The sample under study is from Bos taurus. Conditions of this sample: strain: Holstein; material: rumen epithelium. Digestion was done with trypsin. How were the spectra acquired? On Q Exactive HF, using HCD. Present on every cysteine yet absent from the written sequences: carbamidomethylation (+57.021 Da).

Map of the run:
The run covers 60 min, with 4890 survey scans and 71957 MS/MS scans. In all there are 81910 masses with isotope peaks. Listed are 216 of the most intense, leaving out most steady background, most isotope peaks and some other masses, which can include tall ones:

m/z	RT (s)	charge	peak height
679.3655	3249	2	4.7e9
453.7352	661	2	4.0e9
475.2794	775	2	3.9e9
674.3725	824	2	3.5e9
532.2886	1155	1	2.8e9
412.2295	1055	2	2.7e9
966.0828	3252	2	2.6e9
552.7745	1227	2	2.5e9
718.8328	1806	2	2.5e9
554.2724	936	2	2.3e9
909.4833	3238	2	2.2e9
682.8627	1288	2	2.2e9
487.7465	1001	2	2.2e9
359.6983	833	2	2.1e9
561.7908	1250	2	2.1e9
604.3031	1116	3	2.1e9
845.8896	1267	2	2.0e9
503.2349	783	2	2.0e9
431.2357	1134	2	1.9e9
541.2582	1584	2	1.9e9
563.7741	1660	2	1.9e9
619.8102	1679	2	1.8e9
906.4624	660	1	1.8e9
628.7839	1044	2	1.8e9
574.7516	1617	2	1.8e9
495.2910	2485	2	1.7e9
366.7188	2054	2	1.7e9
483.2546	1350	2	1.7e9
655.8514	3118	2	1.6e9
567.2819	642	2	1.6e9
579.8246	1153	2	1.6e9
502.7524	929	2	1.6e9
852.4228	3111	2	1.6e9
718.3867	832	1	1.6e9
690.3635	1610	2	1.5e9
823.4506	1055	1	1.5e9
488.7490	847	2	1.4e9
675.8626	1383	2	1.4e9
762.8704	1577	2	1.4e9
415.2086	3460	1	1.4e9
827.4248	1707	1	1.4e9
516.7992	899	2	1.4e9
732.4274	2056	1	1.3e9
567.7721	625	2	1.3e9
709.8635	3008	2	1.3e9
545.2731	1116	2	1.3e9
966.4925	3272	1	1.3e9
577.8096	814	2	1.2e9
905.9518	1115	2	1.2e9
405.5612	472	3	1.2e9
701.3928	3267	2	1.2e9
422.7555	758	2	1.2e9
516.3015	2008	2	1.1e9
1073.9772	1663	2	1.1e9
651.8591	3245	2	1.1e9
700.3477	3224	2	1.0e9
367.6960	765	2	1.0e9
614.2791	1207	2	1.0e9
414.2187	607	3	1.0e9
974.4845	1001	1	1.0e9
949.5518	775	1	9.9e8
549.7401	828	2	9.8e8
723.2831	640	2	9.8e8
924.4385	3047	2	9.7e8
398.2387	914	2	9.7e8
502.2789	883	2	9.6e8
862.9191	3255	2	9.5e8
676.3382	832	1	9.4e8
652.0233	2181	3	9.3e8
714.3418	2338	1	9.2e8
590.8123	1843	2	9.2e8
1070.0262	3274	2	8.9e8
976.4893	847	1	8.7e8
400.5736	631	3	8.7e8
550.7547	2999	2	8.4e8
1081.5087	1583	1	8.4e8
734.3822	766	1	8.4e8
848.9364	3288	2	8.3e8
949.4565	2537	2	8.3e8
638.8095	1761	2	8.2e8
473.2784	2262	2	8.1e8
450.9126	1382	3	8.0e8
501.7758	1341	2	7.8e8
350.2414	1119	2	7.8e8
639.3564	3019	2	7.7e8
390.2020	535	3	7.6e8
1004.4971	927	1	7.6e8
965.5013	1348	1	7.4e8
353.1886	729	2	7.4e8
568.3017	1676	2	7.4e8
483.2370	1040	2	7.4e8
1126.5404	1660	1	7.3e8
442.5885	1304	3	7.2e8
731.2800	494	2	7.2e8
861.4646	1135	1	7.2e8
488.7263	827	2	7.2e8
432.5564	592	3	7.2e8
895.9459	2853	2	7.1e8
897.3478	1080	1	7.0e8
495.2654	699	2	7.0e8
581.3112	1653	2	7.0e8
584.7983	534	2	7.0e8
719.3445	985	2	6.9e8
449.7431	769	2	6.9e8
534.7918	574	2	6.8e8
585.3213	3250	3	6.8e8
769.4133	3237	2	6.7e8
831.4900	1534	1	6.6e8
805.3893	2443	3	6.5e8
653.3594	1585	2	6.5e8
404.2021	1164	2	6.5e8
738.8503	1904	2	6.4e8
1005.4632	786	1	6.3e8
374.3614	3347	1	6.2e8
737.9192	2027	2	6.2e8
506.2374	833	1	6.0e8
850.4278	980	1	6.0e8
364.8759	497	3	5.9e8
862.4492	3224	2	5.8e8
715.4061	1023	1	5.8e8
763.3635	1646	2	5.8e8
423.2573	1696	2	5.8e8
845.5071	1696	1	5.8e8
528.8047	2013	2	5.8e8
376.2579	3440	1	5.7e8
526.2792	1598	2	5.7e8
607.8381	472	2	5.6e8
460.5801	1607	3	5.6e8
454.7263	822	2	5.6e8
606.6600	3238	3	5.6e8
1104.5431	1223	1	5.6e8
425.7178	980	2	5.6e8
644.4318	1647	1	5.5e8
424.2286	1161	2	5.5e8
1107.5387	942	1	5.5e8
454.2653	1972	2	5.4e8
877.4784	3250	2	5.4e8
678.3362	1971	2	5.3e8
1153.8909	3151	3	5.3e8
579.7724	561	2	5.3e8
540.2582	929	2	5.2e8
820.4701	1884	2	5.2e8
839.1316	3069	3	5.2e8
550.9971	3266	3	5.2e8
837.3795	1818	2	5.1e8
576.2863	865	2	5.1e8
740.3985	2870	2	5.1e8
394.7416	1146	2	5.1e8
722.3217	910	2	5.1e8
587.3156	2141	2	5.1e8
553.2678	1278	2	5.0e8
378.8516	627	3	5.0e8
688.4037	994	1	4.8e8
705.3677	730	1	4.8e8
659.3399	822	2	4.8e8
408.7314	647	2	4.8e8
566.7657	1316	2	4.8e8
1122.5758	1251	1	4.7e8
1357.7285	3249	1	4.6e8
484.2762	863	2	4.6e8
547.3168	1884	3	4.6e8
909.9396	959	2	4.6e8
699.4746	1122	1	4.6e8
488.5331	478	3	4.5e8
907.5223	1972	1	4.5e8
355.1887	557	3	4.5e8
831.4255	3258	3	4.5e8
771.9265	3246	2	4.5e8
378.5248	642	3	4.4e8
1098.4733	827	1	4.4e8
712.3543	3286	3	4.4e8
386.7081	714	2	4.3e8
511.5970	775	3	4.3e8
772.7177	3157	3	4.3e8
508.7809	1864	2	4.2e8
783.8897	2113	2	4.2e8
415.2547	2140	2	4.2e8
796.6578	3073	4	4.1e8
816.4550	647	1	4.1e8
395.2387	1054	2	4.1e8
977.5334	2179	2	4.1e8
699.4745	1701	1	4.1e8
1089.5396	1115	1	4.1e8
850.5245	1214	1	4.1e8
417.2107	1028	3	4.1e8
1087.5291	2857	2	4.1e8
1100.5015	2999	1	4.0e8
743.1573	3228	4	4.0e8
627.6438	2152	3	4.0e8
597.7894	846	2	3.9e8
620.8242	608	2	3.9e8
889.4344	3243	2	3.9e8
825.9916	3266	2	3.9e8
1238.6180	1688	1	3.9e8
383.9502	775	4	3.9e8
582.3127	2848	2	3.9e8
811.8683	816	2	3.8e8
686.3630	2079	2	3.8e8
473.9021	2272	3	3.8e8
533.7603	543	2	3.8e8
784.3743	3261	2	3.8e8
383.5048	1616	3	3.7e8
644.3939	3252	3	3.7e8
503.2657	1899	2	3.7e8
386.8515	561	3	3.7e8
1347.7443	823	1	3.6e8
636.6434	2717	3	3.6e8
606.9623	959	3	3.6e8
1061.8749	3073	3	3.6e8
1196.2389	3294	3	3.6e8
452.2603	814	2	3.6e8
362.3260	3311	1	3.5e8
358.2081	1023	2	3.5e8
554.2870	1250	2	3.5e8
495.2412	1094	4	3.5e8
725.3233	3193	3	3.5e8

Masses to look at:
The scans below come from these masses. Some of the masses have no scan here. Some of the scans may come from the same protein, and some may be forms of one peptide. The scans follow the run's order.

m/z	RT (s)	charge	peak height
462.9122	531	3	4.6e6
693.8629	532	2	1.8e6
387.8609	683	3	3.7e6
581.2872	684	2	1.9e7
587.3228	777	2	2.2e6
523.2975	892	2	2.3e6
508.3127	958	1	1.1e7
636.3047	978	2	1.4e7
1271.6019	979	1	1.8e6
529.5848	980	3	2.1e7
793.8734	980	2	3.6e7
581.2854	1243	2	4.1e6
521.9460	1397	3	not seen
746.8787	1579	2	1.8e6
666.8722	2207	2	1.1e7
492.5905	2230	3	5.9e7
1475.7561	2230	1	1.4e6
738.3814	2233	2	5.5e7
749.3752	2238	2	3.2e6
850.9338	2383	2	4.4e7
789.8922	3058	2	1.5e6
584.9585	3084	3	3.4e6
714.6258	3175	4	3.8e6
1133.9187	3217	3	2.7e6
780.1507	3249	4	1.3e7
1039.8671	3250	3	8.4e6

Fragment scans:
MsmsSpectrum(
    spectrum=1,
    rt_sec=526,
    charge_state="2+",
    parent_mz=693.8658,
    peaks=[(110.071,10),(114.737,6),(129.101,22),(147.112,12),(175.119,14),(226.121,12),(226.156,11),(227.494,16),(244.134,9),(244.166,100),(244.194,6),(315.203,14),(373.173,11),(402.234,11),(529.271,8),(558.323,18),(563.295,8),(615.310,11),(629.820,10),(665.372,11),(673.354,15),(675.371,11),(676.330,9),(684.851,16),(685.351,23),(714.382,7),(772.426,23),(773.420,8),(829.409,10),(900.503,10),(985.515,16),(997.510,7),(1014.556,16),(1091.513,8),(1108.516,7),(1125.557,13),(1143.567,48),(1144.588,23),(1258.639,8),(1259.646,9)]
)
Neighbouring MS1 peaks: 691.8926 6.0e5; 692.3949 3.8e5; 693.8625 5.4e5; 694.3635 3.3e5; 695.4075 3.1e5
Top candidate: KDENKVDGVSAPK
Estimated confidence: 99%
Close rivals: none close
Fragment matches: {"147.11": "y1", "244.17": "y2", "315.20": "y3", "402.23": "y4", "558.32": "y6", "673.35": "y7", "772.43": "y8", "900.50": "y9", "1014.56": "y10", "1258.64": "y12", "629.82": "y12++", "373.17": "b3", "615.31": "b5", "714.38": "b6", "829.41": "b7", "1143.57": "b11", "129.10": "y1-H2O", "226.16": "y2-H2O", "563.30": "y11-H2O++", "226.12": "b2-H2O", "1125.56": "b11-H2O", "684.85": "prec-H2O++", "685.35": "prec-NH3++", "1259.65": "y12 isotope"}

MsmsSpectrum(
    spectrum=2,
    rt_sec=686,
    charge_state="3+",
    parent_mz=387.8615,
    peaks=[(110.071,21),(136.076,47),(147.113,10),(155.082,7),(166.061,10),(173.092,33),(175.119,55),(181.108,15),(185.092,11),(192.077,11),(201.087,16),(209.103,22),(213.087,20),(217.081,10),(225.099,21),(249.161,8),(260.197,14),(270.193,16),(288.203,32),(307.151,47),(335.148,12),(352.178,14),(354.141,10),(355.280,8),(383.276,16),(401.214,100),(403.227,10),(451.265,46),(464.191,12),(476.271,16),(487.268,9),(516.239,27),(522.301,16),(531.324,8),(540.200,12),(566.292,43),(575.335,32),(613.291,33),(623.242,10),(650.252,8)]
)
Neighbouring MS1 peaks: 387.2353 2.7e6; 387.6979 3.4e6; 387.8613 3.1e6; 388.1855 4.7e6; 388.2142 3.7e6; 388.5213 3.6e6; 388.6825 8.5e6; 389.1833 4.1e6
Top candidate: RLLEGEECR
Estimated confidence: 90%
Close rivals: none close
Fragment matches: {"175.12": "y1", "335.15": "y2", "464.19": "y3", "650.25": "y5", "270.19": "b2", "383.28": "b3", "355.28": "a3"}

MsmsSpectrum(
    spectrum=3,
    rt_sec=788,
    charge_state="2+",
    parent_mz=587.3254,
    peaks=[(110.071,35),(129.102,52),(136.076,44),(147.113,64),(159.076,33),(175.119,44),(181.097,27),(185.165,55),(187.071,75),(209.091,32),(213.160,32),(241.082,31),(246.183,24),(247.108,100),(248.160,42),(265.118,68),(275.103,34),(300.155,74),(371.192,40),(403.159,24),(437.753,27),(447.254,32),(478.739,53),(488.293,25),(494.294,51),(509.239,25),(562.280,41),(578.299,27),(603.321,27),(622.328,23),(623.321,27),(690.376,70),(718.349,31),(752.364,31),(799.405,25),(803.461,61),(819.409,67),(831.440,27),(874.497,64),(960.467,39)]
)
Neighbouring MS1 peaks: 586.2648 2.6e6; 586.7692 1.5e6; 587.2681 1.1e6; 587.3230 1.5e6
Top candidate: GELALKDAQTK
Estimated confidence: 99%
Close rivals: none close
Fragment matches: {"147.11": "y1", "248.16": "y2", "447.25": "y4", "562.28": "y5", "690.38": "y6", "803.46": "y7", "874.50": "y8", "437.75": "y8++", "494.29": "y9++", "187.07": "b2", "300.16": "b3", "371.19": "b4", "129.10": "y1-H2O", "159.08": "a2"}

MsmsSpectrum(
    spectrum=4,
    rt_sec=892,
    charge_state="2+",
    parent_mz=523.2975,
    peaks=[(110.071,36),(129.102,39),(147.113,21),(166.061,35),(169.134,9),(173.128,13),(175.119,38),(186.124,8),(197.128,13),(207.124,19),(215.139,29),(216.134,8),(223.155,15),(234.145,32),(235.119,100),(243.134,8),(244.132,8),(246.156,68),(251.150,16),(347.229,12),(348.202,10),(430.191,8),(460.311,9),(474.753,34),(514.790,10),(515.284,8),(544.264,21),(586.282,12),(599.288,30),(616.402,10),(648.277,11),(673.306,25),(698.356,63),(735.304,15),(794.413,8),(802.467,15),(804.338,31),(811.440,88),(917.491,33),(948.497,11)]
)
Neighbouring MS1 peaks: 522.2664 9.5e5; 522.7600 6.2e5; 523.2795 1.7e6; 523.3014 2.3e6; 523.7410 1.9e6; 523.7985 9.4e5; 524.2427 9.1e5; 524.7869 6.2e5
Top candidate: KDADGVLLSK
Estimated confidence: 99%
Close rivals: none close
Fragment matches: {"147.11": "y1", "234.15": "y2", "347.23": "y3", "460.31": "y4", "616.40": "y6", "802.47": "y8", "917.49": "y9", "244.13": "b2", "430.19": "b4", "586.28": "b6", "129.10": "y1-H2O", "216.13": "a2", "514.79": "prec-NH3++"}

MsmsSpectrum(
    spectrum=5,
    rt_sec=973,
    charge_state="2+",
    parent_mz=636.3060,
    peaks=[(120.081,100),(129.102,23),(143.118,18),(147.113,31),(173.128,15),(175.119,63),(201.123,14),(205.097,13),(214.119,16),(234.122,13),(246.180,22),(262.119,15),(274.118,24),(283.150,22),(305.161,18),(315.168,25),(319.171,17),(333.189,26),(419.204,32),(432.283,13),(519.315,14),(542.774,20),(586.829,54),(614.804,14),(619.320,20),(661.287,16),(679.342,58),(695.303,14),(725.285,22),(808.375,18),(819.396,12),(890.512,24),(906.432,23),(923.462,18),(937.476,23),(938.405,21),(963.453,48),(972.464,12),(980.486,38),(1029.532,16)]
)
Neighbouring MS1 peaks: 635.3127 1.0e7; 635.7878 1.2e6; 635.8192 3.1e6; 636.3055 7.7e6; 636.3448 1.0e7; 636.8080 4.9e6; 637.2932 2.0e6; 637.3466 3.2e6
Top candidate: GSFGSR[Deamidated]CSSVVK
Estimated confidence: 90%
Close rivals: none close
Fragment matches: {"147.11": "y1", "246.18": "y2", "432.28": "y4", "519.32": "y5", "679.34": "y6", "923.46": "y8", "980.49": "y9", "129.10": "y1-H2O", "819.40": "y7-NH3", "906.43": "y8-NH3", "963.45": "y9-NH3", "274.12": "b3-H2O", "120.08": "immonium F"}

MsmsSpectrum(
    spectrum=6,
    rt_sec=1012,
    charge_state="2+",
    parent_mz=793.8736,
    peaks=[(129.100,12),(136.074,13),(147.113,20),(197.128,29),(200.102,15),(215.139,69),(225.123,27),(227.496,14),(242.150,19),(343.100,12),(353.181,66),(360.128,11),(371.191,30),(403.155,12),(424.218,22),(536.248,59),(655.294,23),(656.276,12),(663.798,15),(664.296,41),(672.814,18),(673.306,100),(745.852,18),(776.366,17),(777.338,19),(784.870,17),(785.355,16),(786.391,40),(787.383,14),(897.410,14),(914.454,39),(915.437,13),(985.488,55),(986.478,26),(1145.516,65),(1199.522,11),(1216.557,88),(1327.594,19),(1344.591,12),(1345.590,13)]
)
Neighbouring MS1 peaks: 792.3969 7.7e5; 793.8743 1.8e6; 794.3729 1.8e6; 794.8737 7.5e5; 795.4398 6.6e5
Top candidate: ELQACAQLHGNSMK
Estimated confidence: 99%
Close rivals: none close
Fragment matches: {"147.11": "y1", "536.25": "y5", "786.39": "y7", "985.49": "y9", "1145.52": "y10", "1216.56": "y11", "1344.59": "y12", "672.81": "y12++", "371.19": "b3", "673.31": "b6", "914.45": "b8", "655.29": "b12++", "129.10": "y1-H2O", "1199.52": "y11-NH3", "1327.59": "y12-NH3", "663.80": "y12-H2O++", "664.30": "y12-NH3++", "225.12": "b2-H2O", "353.18": "b3-H2O", "424.22": "b4-H2O", "656.28": "b6-NH3", "897.41": "b8-NH3", "215.14": "a2", "784.87": "prec-H2O++", "785.36": "prec-NH3++", "200.10": "int(QA)", "242.15": "int(LQ)", "1345.59": "y12 isotope"}

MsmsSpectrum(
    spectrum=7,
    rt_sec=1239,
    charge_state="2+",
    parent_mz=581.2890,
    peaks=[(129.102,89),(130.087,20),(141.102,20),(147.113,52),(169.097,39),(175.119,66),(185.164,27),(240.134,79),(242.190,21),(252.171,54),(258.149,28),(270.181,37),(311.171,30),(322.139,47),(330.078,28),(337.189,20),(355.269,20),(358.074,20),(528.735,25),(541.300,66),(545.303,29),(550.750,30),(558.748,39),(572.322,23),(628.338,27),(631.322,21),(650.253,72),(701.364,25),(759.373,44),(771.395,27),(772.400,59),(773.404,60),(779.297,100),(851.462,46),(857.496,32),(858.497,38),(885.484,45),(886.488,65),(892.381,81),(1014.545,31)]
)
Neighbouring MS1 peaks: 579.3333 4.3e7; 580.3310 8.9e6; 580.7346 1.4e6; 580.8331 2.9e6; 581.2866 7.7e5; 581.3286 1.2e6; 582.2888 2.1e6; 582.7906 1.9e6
Top candidate: RLLEGEECR
Estimated confidence: 98%
Close rivals: none close
Fragment matches: {"175.12": "y1", "650.25": "y5", "779.30": "y6", "892.38": "y7"}

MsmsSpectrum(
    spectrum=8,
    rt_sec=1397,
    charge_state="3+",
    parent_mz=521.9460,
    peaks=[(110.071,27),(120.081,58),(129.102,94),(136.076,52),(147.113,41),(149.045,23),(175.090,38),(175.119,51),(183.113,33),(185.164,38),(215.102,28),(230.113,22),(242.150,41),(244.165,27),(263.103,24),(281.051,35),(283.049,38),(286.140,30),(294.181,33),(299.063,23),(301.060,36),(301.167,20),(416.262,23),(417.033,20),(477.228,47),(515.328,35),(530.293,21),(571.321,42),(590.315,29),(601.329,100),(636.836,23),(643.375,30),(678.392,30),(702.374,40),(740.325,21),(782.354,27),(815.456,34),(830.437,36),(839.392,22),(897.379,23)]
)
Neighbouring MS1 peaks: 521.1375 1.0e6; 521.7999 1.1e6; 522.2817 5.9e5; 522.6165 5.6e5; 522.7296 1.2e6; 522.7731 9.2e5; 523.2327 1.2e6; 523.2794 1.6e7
Top candidate: YKTQIDHYVGIAR
Estimated confidence: 99%
Close rivals: none close
Fragment matches: {"175.12": "y1", "416.26": "y4", "515.33": "y5", "678.39": "y6", "815.46": "y7", "636.84": "y11++", "110.07": "immonium H", "136.08": "immonium Y"}

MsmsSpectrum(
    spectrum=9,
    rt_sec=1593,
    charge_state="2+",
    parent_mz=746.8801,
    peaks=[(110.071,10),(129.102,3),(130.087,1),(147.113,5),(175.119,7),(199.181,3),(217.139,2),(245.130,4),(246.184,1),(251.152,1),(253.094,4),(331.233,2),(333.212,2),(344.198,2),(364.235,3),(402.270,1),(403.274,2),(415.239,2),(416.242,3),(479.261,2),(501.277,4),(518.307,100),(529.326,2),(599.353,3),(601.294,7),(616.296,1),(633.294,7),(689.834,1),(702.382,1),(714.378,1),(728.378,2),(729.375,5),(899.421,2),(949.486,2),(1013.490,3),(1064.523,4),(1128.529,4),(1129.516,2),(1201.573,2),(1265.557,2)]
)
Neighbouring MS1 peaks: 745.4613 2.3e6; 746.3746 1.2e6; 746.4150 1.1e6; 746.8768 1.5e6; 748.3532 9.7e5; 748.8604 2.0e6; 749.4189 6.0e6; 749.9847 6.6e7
Top candidate: LLHDYQELM[Oxidation]SVK via the M+1 peak
Estimated confidence: 99%
Close rivals: none close
Fragment matches: {"147.11": "y1", "246.18": "y2", "333.21": "y3", "1013.49": "y8", "1128.53": "y9", "633.29": "y10++", "689.83": "y11++", "364.24": "b3", "479.26": "b4", "899.42": "b7", "129.10": "y1-H2O", "130.09": "y1-NH3", "1064.52": "y9-CH4SO", "601.29": "y10-CH4SO++", "199.18": "a2", "714.38": "prec-CH4SO++", "110.07": "immonium H"}

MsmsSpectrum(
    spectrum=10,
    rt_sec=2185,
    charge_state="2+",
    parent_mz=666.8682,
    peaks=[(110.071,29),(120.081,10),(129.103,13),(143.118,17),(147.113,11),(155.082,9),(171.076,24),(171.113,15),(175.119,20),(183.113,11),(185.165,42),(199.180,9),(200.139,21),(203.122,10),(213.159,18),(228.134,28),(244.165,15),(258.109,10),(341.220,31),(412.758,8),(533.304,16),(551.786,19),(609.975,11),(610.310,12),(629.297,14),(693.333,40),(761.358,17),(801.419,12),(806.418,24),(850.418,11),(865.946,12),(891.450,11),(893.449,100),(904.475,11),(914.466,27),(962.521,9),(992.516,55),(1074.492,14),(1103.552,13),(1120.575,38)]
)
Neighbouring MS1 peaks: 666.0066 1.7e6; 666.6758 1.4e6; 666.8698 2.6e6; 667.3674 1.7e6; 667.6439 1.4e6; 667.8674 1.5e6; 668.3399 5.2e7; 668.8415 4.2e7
Top candidate: LVQVSICSSLAR
Estimated confidence: 99%
Close rivals: none close
Fragment matches: {"175.12": "y1", "533.30": "y5", "693.33": "y6", "806.42": "y7", "893.45": "y8", "992.52": "y9", "1120.58": "y10", "213.16": "b2", "341.22": "b3", "1103.55": "y10-NH3", "551.79": "y10-H2O++", "185.17": "a2", "200.14": "int(VQ-CO)", "228.13": "int(VQ)"}

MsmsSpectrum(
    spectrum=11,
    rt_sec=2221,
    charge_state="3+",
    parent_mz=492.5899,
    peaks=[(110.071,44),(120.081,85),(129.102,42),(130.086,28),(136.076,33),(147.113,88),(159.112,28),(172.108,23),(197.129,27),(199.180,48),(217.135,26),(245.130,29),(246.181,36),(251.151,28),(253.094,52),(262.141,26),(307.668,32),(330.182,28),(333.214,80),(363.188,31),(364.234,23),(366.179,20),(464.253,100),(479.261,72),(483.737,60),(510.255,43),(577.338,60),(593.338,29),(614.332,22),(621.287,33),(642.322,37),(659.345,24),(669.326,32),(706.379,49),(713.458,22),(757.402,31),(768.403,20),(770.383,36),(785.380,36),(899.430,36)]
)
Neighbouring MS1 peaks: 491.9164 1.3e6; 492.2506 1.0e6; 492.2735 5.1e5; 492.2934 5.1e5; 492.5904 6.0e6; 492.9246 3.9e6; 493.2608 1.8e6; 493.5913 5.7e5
Top candidate: LLHDYQELMSVK
Estimated confidence: 99%
Close rivals: none close
Fragment matches: {"147.11": "y1", "246.18": "y2", "333.21": "y3", "464.25": "y4", "577.34": "y5", "706.38": "y6", "364.23": "b3", "479.26": "b4", "642.32": "b5", "770.38": "b6", "899.43": "b7", "129.10": "y1-H2O", "130.09": "y1-NH3", "199.18": "a2", "614.33": "a5", "217.14": "int(LM-CO)", "245.13": "int(LM)", "251.15": "int(LH)", "253.09": "int(HD)", "366.18": "int(LHD)", "110.07": "immonium H", "136.08": "immonium Y"}

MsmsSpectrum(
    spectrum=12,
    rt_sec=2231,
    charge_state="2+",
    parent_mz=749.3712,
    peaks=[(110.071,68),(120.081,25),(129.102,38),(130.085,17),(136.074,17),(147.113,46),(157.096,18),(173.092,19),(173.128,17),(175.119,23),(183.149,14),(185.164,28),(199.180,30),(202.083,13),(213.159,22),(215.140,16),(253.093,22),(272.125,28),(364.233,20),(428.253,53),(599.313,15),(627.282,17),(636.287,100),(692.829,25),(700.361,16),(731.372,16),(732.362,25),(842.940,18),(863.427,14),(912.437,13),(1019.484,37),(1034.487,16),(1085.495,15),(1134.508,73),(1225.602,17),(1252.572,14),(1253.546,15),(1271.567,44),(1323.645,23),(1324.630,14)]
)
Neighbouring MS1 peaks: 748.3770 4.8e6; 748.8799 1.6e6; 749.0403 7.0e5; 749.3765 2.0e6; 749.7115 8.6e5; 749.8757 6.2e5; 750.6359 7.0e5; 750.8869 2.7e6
Top candidate: LLHDYQELMSVK plus a sodium ion in place of a proton (+21.982 Da), site not determined
Estimated confidence: 90%
Close rivals: none close
Fragment matches: {"147.11": "y1", "1019.48": "y8", "1134.51": "y9", "1271.57": "y10", "636.29": "y10++", "692.83": "y11++", "364.23": "b3", "1034.49": "b8", "1252.57": "b10", "129.10": "y1-H2O", "130.09": "y1-NH3", "1253.55": "y10-H2O", "627.28": "y10-H2O++", "199.18": "a2", "253.09": "int(HD)", "110.07": "immonium H", "136.07": "immonium Y"}

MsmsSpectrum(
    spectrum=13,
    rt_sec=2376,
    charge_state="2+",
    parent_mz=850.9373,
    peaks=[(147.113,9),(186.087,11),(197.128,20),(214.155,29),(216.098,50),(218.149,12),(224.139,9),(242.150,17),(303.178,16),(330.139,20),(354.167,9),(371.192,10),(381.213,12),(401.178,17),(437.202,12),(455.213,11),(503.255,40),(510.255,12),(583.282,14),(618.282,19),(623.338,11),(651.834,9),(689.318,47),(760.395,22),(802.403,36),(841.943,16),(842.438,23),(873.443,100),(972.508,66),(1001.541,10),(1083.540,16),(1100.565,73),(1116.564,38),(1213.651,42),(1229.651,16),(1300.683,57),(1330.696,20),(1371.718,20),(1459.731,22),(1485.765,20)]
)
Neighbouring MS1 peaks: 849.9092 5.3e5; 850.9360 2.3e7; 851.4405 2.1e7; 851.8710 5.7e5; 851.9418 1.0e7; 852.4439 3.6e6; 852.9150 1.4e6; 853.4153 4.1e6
Top candidate: SQNASLQVAIADAEQR
Estimated confidence: 99%
Close rivals: none close
Fragment matches: {"303.18": "y2", "503.26": "y4", "618.28": "y5", "689.32": "y6", "802.40": "y7", "873.44": "y8", "972.51": "y9", "1100.57": "y10", "1213.65": "y11", "1300.68": "y12", "1371.72": "y13", "1485.77": "y14", "216.10": "b2", "330.14": "b3", "401.18": "b4", "1083.54": "y10-NH3", "583.28": "b6-H2O", "186.09": "int(NA)", "214.16": "int(LQ-CO)", "242.15": "int(LQ)", "371.19": "int(AIAD)"}

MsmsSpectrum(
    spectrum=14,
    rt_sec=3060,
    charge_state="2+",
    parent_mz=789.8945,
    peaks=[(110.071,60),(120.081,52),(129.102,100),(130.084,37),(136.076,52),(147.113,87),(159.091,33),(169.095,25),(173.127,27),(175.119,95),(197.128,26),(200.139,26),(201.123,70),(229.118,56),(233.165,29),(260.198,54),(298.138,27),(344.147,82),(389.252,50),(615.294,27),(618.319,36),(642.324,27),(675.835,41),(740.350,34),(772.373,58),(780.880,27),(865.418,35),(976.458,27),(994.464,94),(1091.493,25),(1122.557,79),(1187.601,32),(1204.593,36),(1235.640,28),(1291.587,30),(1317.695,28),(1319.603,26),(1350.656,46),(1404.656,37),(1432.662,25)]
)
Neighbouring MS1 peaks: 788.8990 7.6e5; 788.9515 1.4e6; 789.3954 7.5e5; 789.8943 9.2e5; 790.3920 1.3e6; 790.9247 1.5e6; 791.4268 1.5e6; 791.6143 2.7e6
Top candidate: VEDLKEYICFLK with a sodium ion in place of a proton (+21.982 Da); the site is not settled
Estimated confidence: 90%
Close rivals: none close
Fragment matches: {"147.11": "y1", "260.20": "y2", "994.46": "y7", "1122.56": "y8", "1235.64": "y9", "618.32": "y9++", "1350.66": "y10", "675.84": "y10++", "740.35": "y11++", "229.12": "b2", "344.15": "b3", "1319.60": "b10", "1432.66": "b11", "129.10": "y1-H2O", "130.08": "y1-NH3", "389.25": "y3-H2O", "976.46": "y7-H2O", "201.12": "a2", "1291.59": "a10", "780.88": "prec-H2O++", "120.08": "immonium F", "136.08": "immonium Y"}

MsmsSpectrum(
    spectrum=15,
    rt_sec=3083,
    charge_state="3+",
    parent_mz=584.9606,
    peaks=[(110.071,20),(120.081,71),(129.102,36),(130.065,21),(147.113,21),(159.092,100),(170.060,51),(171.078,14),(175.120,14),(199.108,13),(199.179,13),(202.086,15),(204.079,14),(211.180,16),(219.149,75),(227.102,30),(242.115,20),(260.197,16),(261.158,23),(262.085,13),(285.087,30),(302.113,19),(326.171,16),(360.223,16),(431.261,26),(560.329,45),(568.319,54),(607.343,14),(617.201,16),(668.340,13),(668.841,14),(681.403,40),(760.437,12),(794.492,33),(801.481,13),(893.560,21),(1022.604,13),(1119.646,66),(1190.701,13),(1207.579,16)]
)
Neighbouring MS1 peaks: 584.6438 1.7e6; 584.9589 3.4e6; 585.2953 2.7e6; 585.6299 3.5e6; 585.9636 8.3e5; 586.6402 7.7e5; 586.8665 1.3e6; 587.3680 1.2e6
Top candidate: WDTCAPEVILHAVGGK
Estimated confidence: 99%
Close rivals: none close
Fragment matches: {"147.11": "y1", "261.16": "y3", "360.22": "y4", "431.26": "y5", "568.32": "y6", "681.40": "y7", "794.49": "y8", "893.56": "y9", "1022.60": "y10", "1119.65": "y11", "560.33": "y11++", "1190.70": "y12", "302.11": "b2", "129.10": "y1-H2O", "199.11": "int(PE-CO)", "227.10": "int(PE)", "262.09": "int(TC)", "326.17": "int(PEV)", "110.07": "immonium H", "159.09": "immonium W"}

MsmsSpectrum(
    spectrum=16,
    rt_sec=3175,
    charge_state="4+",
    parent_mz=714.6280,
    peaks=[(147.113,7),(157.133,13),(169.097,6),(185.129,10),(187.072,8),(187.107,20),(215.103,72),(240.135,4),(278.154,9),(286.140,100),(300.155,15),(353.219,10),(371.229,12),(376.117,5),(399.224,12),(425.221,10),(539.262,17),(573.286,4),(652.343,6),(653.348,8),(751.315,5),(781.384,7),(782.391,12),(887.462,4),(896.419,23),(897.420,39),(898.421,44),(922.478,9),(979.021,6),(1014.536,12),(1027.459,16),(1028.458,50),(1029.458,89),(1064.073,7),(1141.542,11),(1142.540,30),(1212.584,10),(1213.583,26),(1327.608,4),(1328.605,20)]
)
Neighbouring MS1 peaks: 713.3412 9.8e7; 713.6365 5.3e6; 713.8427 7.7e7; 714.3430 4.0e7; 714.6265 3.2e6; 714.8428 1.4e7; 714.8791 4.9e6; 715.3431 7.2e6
Top candidate: SQNASLQVAIADAEQRGELALKDAQTK
Estimated confidence: 60%
Close rivals: none close
Fragment matches: {"147.11": "y1", "922.48": "y17++", "979.02": "y18++", "1014.54": "y19++", "1064.07": "y20++"}
Apparently also in the isolation window: VDALMDEINFMK, 2+, precursor 713.34. Ions: b2 215.10, y2 278.15, b3 286.14, b4 399.22, y3 425.22, y4 539.26, y7 896.42, y8 1027.46

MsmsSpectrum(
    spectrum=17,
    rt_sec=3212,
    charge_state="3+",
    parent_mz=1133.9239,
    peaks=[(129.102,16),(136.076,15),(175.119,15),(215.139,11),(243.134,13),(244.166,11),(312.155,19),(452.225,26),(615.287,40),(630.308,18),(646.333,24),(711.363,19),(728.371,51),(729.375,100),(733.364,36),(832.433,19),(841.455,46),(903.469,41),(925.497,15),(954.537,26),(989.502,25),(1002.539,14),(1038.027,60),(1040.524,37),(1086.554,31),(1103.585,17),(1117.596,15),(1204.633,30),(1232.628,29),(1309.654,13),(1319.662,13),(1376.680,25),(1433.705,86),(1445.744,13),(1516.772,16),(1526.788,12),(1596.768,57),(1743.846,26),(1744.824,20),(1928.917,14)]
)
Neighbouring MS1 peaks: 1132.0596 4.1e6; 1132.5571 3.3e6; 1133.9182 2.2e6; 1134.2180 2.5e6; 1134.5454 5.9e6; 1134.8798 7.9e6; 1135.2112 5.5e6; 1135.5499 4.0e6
Top candidate: LKPPFPADVGVFGCPTTVANVETVAVSPTICR
Estimated confidence: 90%
Close rivals: none close
Fragment matches: {"175.12": "y1", "646.33": "y5", "733.36": "y6", "832.43": "y7", "903.47": "y8", "1002.54": "y9", "1103.59": "y10", "1232.63": "y11", "1445.74": "y13", "1516.77": "y14", "1086.55": "y10-NH3"}

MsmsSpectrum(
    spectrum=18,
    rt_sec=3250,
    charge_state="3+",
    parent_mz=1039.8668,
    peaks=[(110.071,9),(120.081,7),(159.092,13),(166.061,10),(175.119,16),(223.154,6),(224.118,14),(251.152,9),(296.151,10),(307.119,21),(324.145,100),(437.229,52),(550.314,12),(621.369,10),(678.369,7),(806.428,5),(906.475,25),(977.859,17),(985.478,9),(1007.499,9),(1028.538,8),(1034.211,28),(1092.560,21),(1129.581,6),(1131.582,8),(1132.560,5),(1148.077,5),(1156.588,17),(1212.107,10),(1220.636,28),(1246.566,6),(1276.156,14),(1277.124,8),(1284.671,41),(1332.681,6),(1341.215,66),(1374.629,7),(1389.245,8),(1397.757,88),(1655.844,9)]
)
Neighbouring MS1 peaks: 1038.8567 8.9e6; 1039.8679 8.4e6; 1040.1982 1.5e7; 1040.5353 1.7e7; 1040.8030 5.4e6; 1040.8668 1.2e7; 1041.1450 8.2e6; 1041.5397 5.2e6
Top candidate: WHLLQQQGLSDRPQGLESFFEAYLVR
Estimated confidence: 90%
Close rivals: none close
Fragment matches: {"175.12": "y1", "621.37": "y5", "1131.58": "y9", "1655.84": "y14", "906.48": "y15++", "1007.50": "y17++", "1092.56": "y19++", "1156.59": "y20++", "324.15": "b2", "437.23": "b3", "550.31": "b4", "678.37": "b5", "806.43": "b6", "1148.08": "y20-NH3++", "1212.11": "y21-NH3++", "1332.68": "y23-NH3++", "296.15": "a2", "223.15": "int(HL-CO)", "251.15": "int(HL)", "110.07": "immonium H", "120.08": "immonium F", "159.09": "immonium W"}

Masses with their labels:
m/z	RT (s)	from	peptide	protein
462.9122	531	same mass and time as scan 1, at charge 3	KDENKVDGVSAPK	EIF4B
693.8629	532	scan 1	KDENKVDGVSAPK	EIF4B
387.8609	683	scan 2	RLLEGEECR	KRT78 (or a close relative)
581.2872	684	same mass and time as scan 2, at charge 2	RLLEGEECR	KRT78 (or a close relative)
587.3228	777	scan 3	GELALKDAQTK	KRT78 (or a close relative)
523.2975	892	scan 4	KDADGVLLSK	KRT78 (or a close relative)
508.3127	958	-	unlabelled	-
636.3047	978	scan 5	GSFGSR[Deamidated]CSSVVK	KRT78 (or a close relative)
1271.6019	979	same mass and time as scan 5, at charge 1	GSFGSR[Deamidated]CSSVVK	KRT78 (or a close relative)
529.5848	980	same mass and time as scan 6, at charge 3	ELQACAQLHGNSMK	KRT78 (or a close relative)
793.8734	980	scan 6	ELQACAQLHGNSMK	KRT78 (or a close relative)
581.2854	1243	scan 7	RLLEGEECR	KRT78 (or a close relative)
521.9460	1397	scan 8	YKTQIDHYVGIAR	RTN3 (or a close relative)
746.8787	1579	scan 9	LLHDYQELM[Oxidation]SVK via the M+1 peak	KRT78 (or a close relative)
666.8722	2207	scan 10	LVQVSICSSLAR	BPNT1
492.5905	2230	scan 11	LLHDYQELMSVK	KRT78 (or a close relative)
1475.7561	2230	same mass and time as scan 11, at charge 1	LLHDYQELMSVK	KRT78 (or a close relative)
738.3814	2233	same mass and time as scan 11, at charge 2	LLHDYQELMSVK	KRT78 (or a close relative)
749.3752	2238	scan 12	LLHDYQELMSVK with a sodium ion in place of a proton (+21.982 Da); the site is not settled	KRT78 (or a close relative)
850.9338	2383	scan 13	SQNASLQVAIADAEQR	KRT78 (or a close relative)
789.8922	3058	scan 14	VEDLKEYICFLK plus a sodium ion in place of a proton (+21.982 Da), site not determined	KRT78 (or a close relative)
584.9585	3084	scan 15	WDTCAPEVILHAVGGK	BPNT1
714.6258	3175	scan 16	SQNASLQVAIADAEQRGELALKDAQTK (uncertain)	KRT78 (or a close relative), if the peptide is right
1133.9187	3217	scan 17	LKPPFPADVGVFGCPTTVANVETVAVSPTICR	NDUFV1
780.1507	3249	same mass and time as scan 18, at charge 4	WHLLQQQGLSDRPQGLESFFEAYLVR	KRT78 (or a close relative)
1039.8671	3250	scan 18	WHLLQQQGLSDRPQGLESFFEAYLVR	KRT78 (or a close relative)

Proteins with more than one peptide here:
- Scans 2, 3, 4, 5, 6, 7, 9, 11, 12, 13, 14 and 18: 9 peptides of Keratin, type II cytoskeletal 78 (KRT78, A6QNX5). These scans cover residues 137-162, 214-223, 230-241, 304-317, 342-368, 386-397, 409-417 and 456-467 of its 528 residues. Scan 16 may belong here too.
- Scans 10 and 15: 2 peptides of 3'(2'),5'-bisphosphate nucleotidase 1 (BPNT1, Q3ZCK3). These scans cover residues 53-64 and 246-261 of its 308 residues.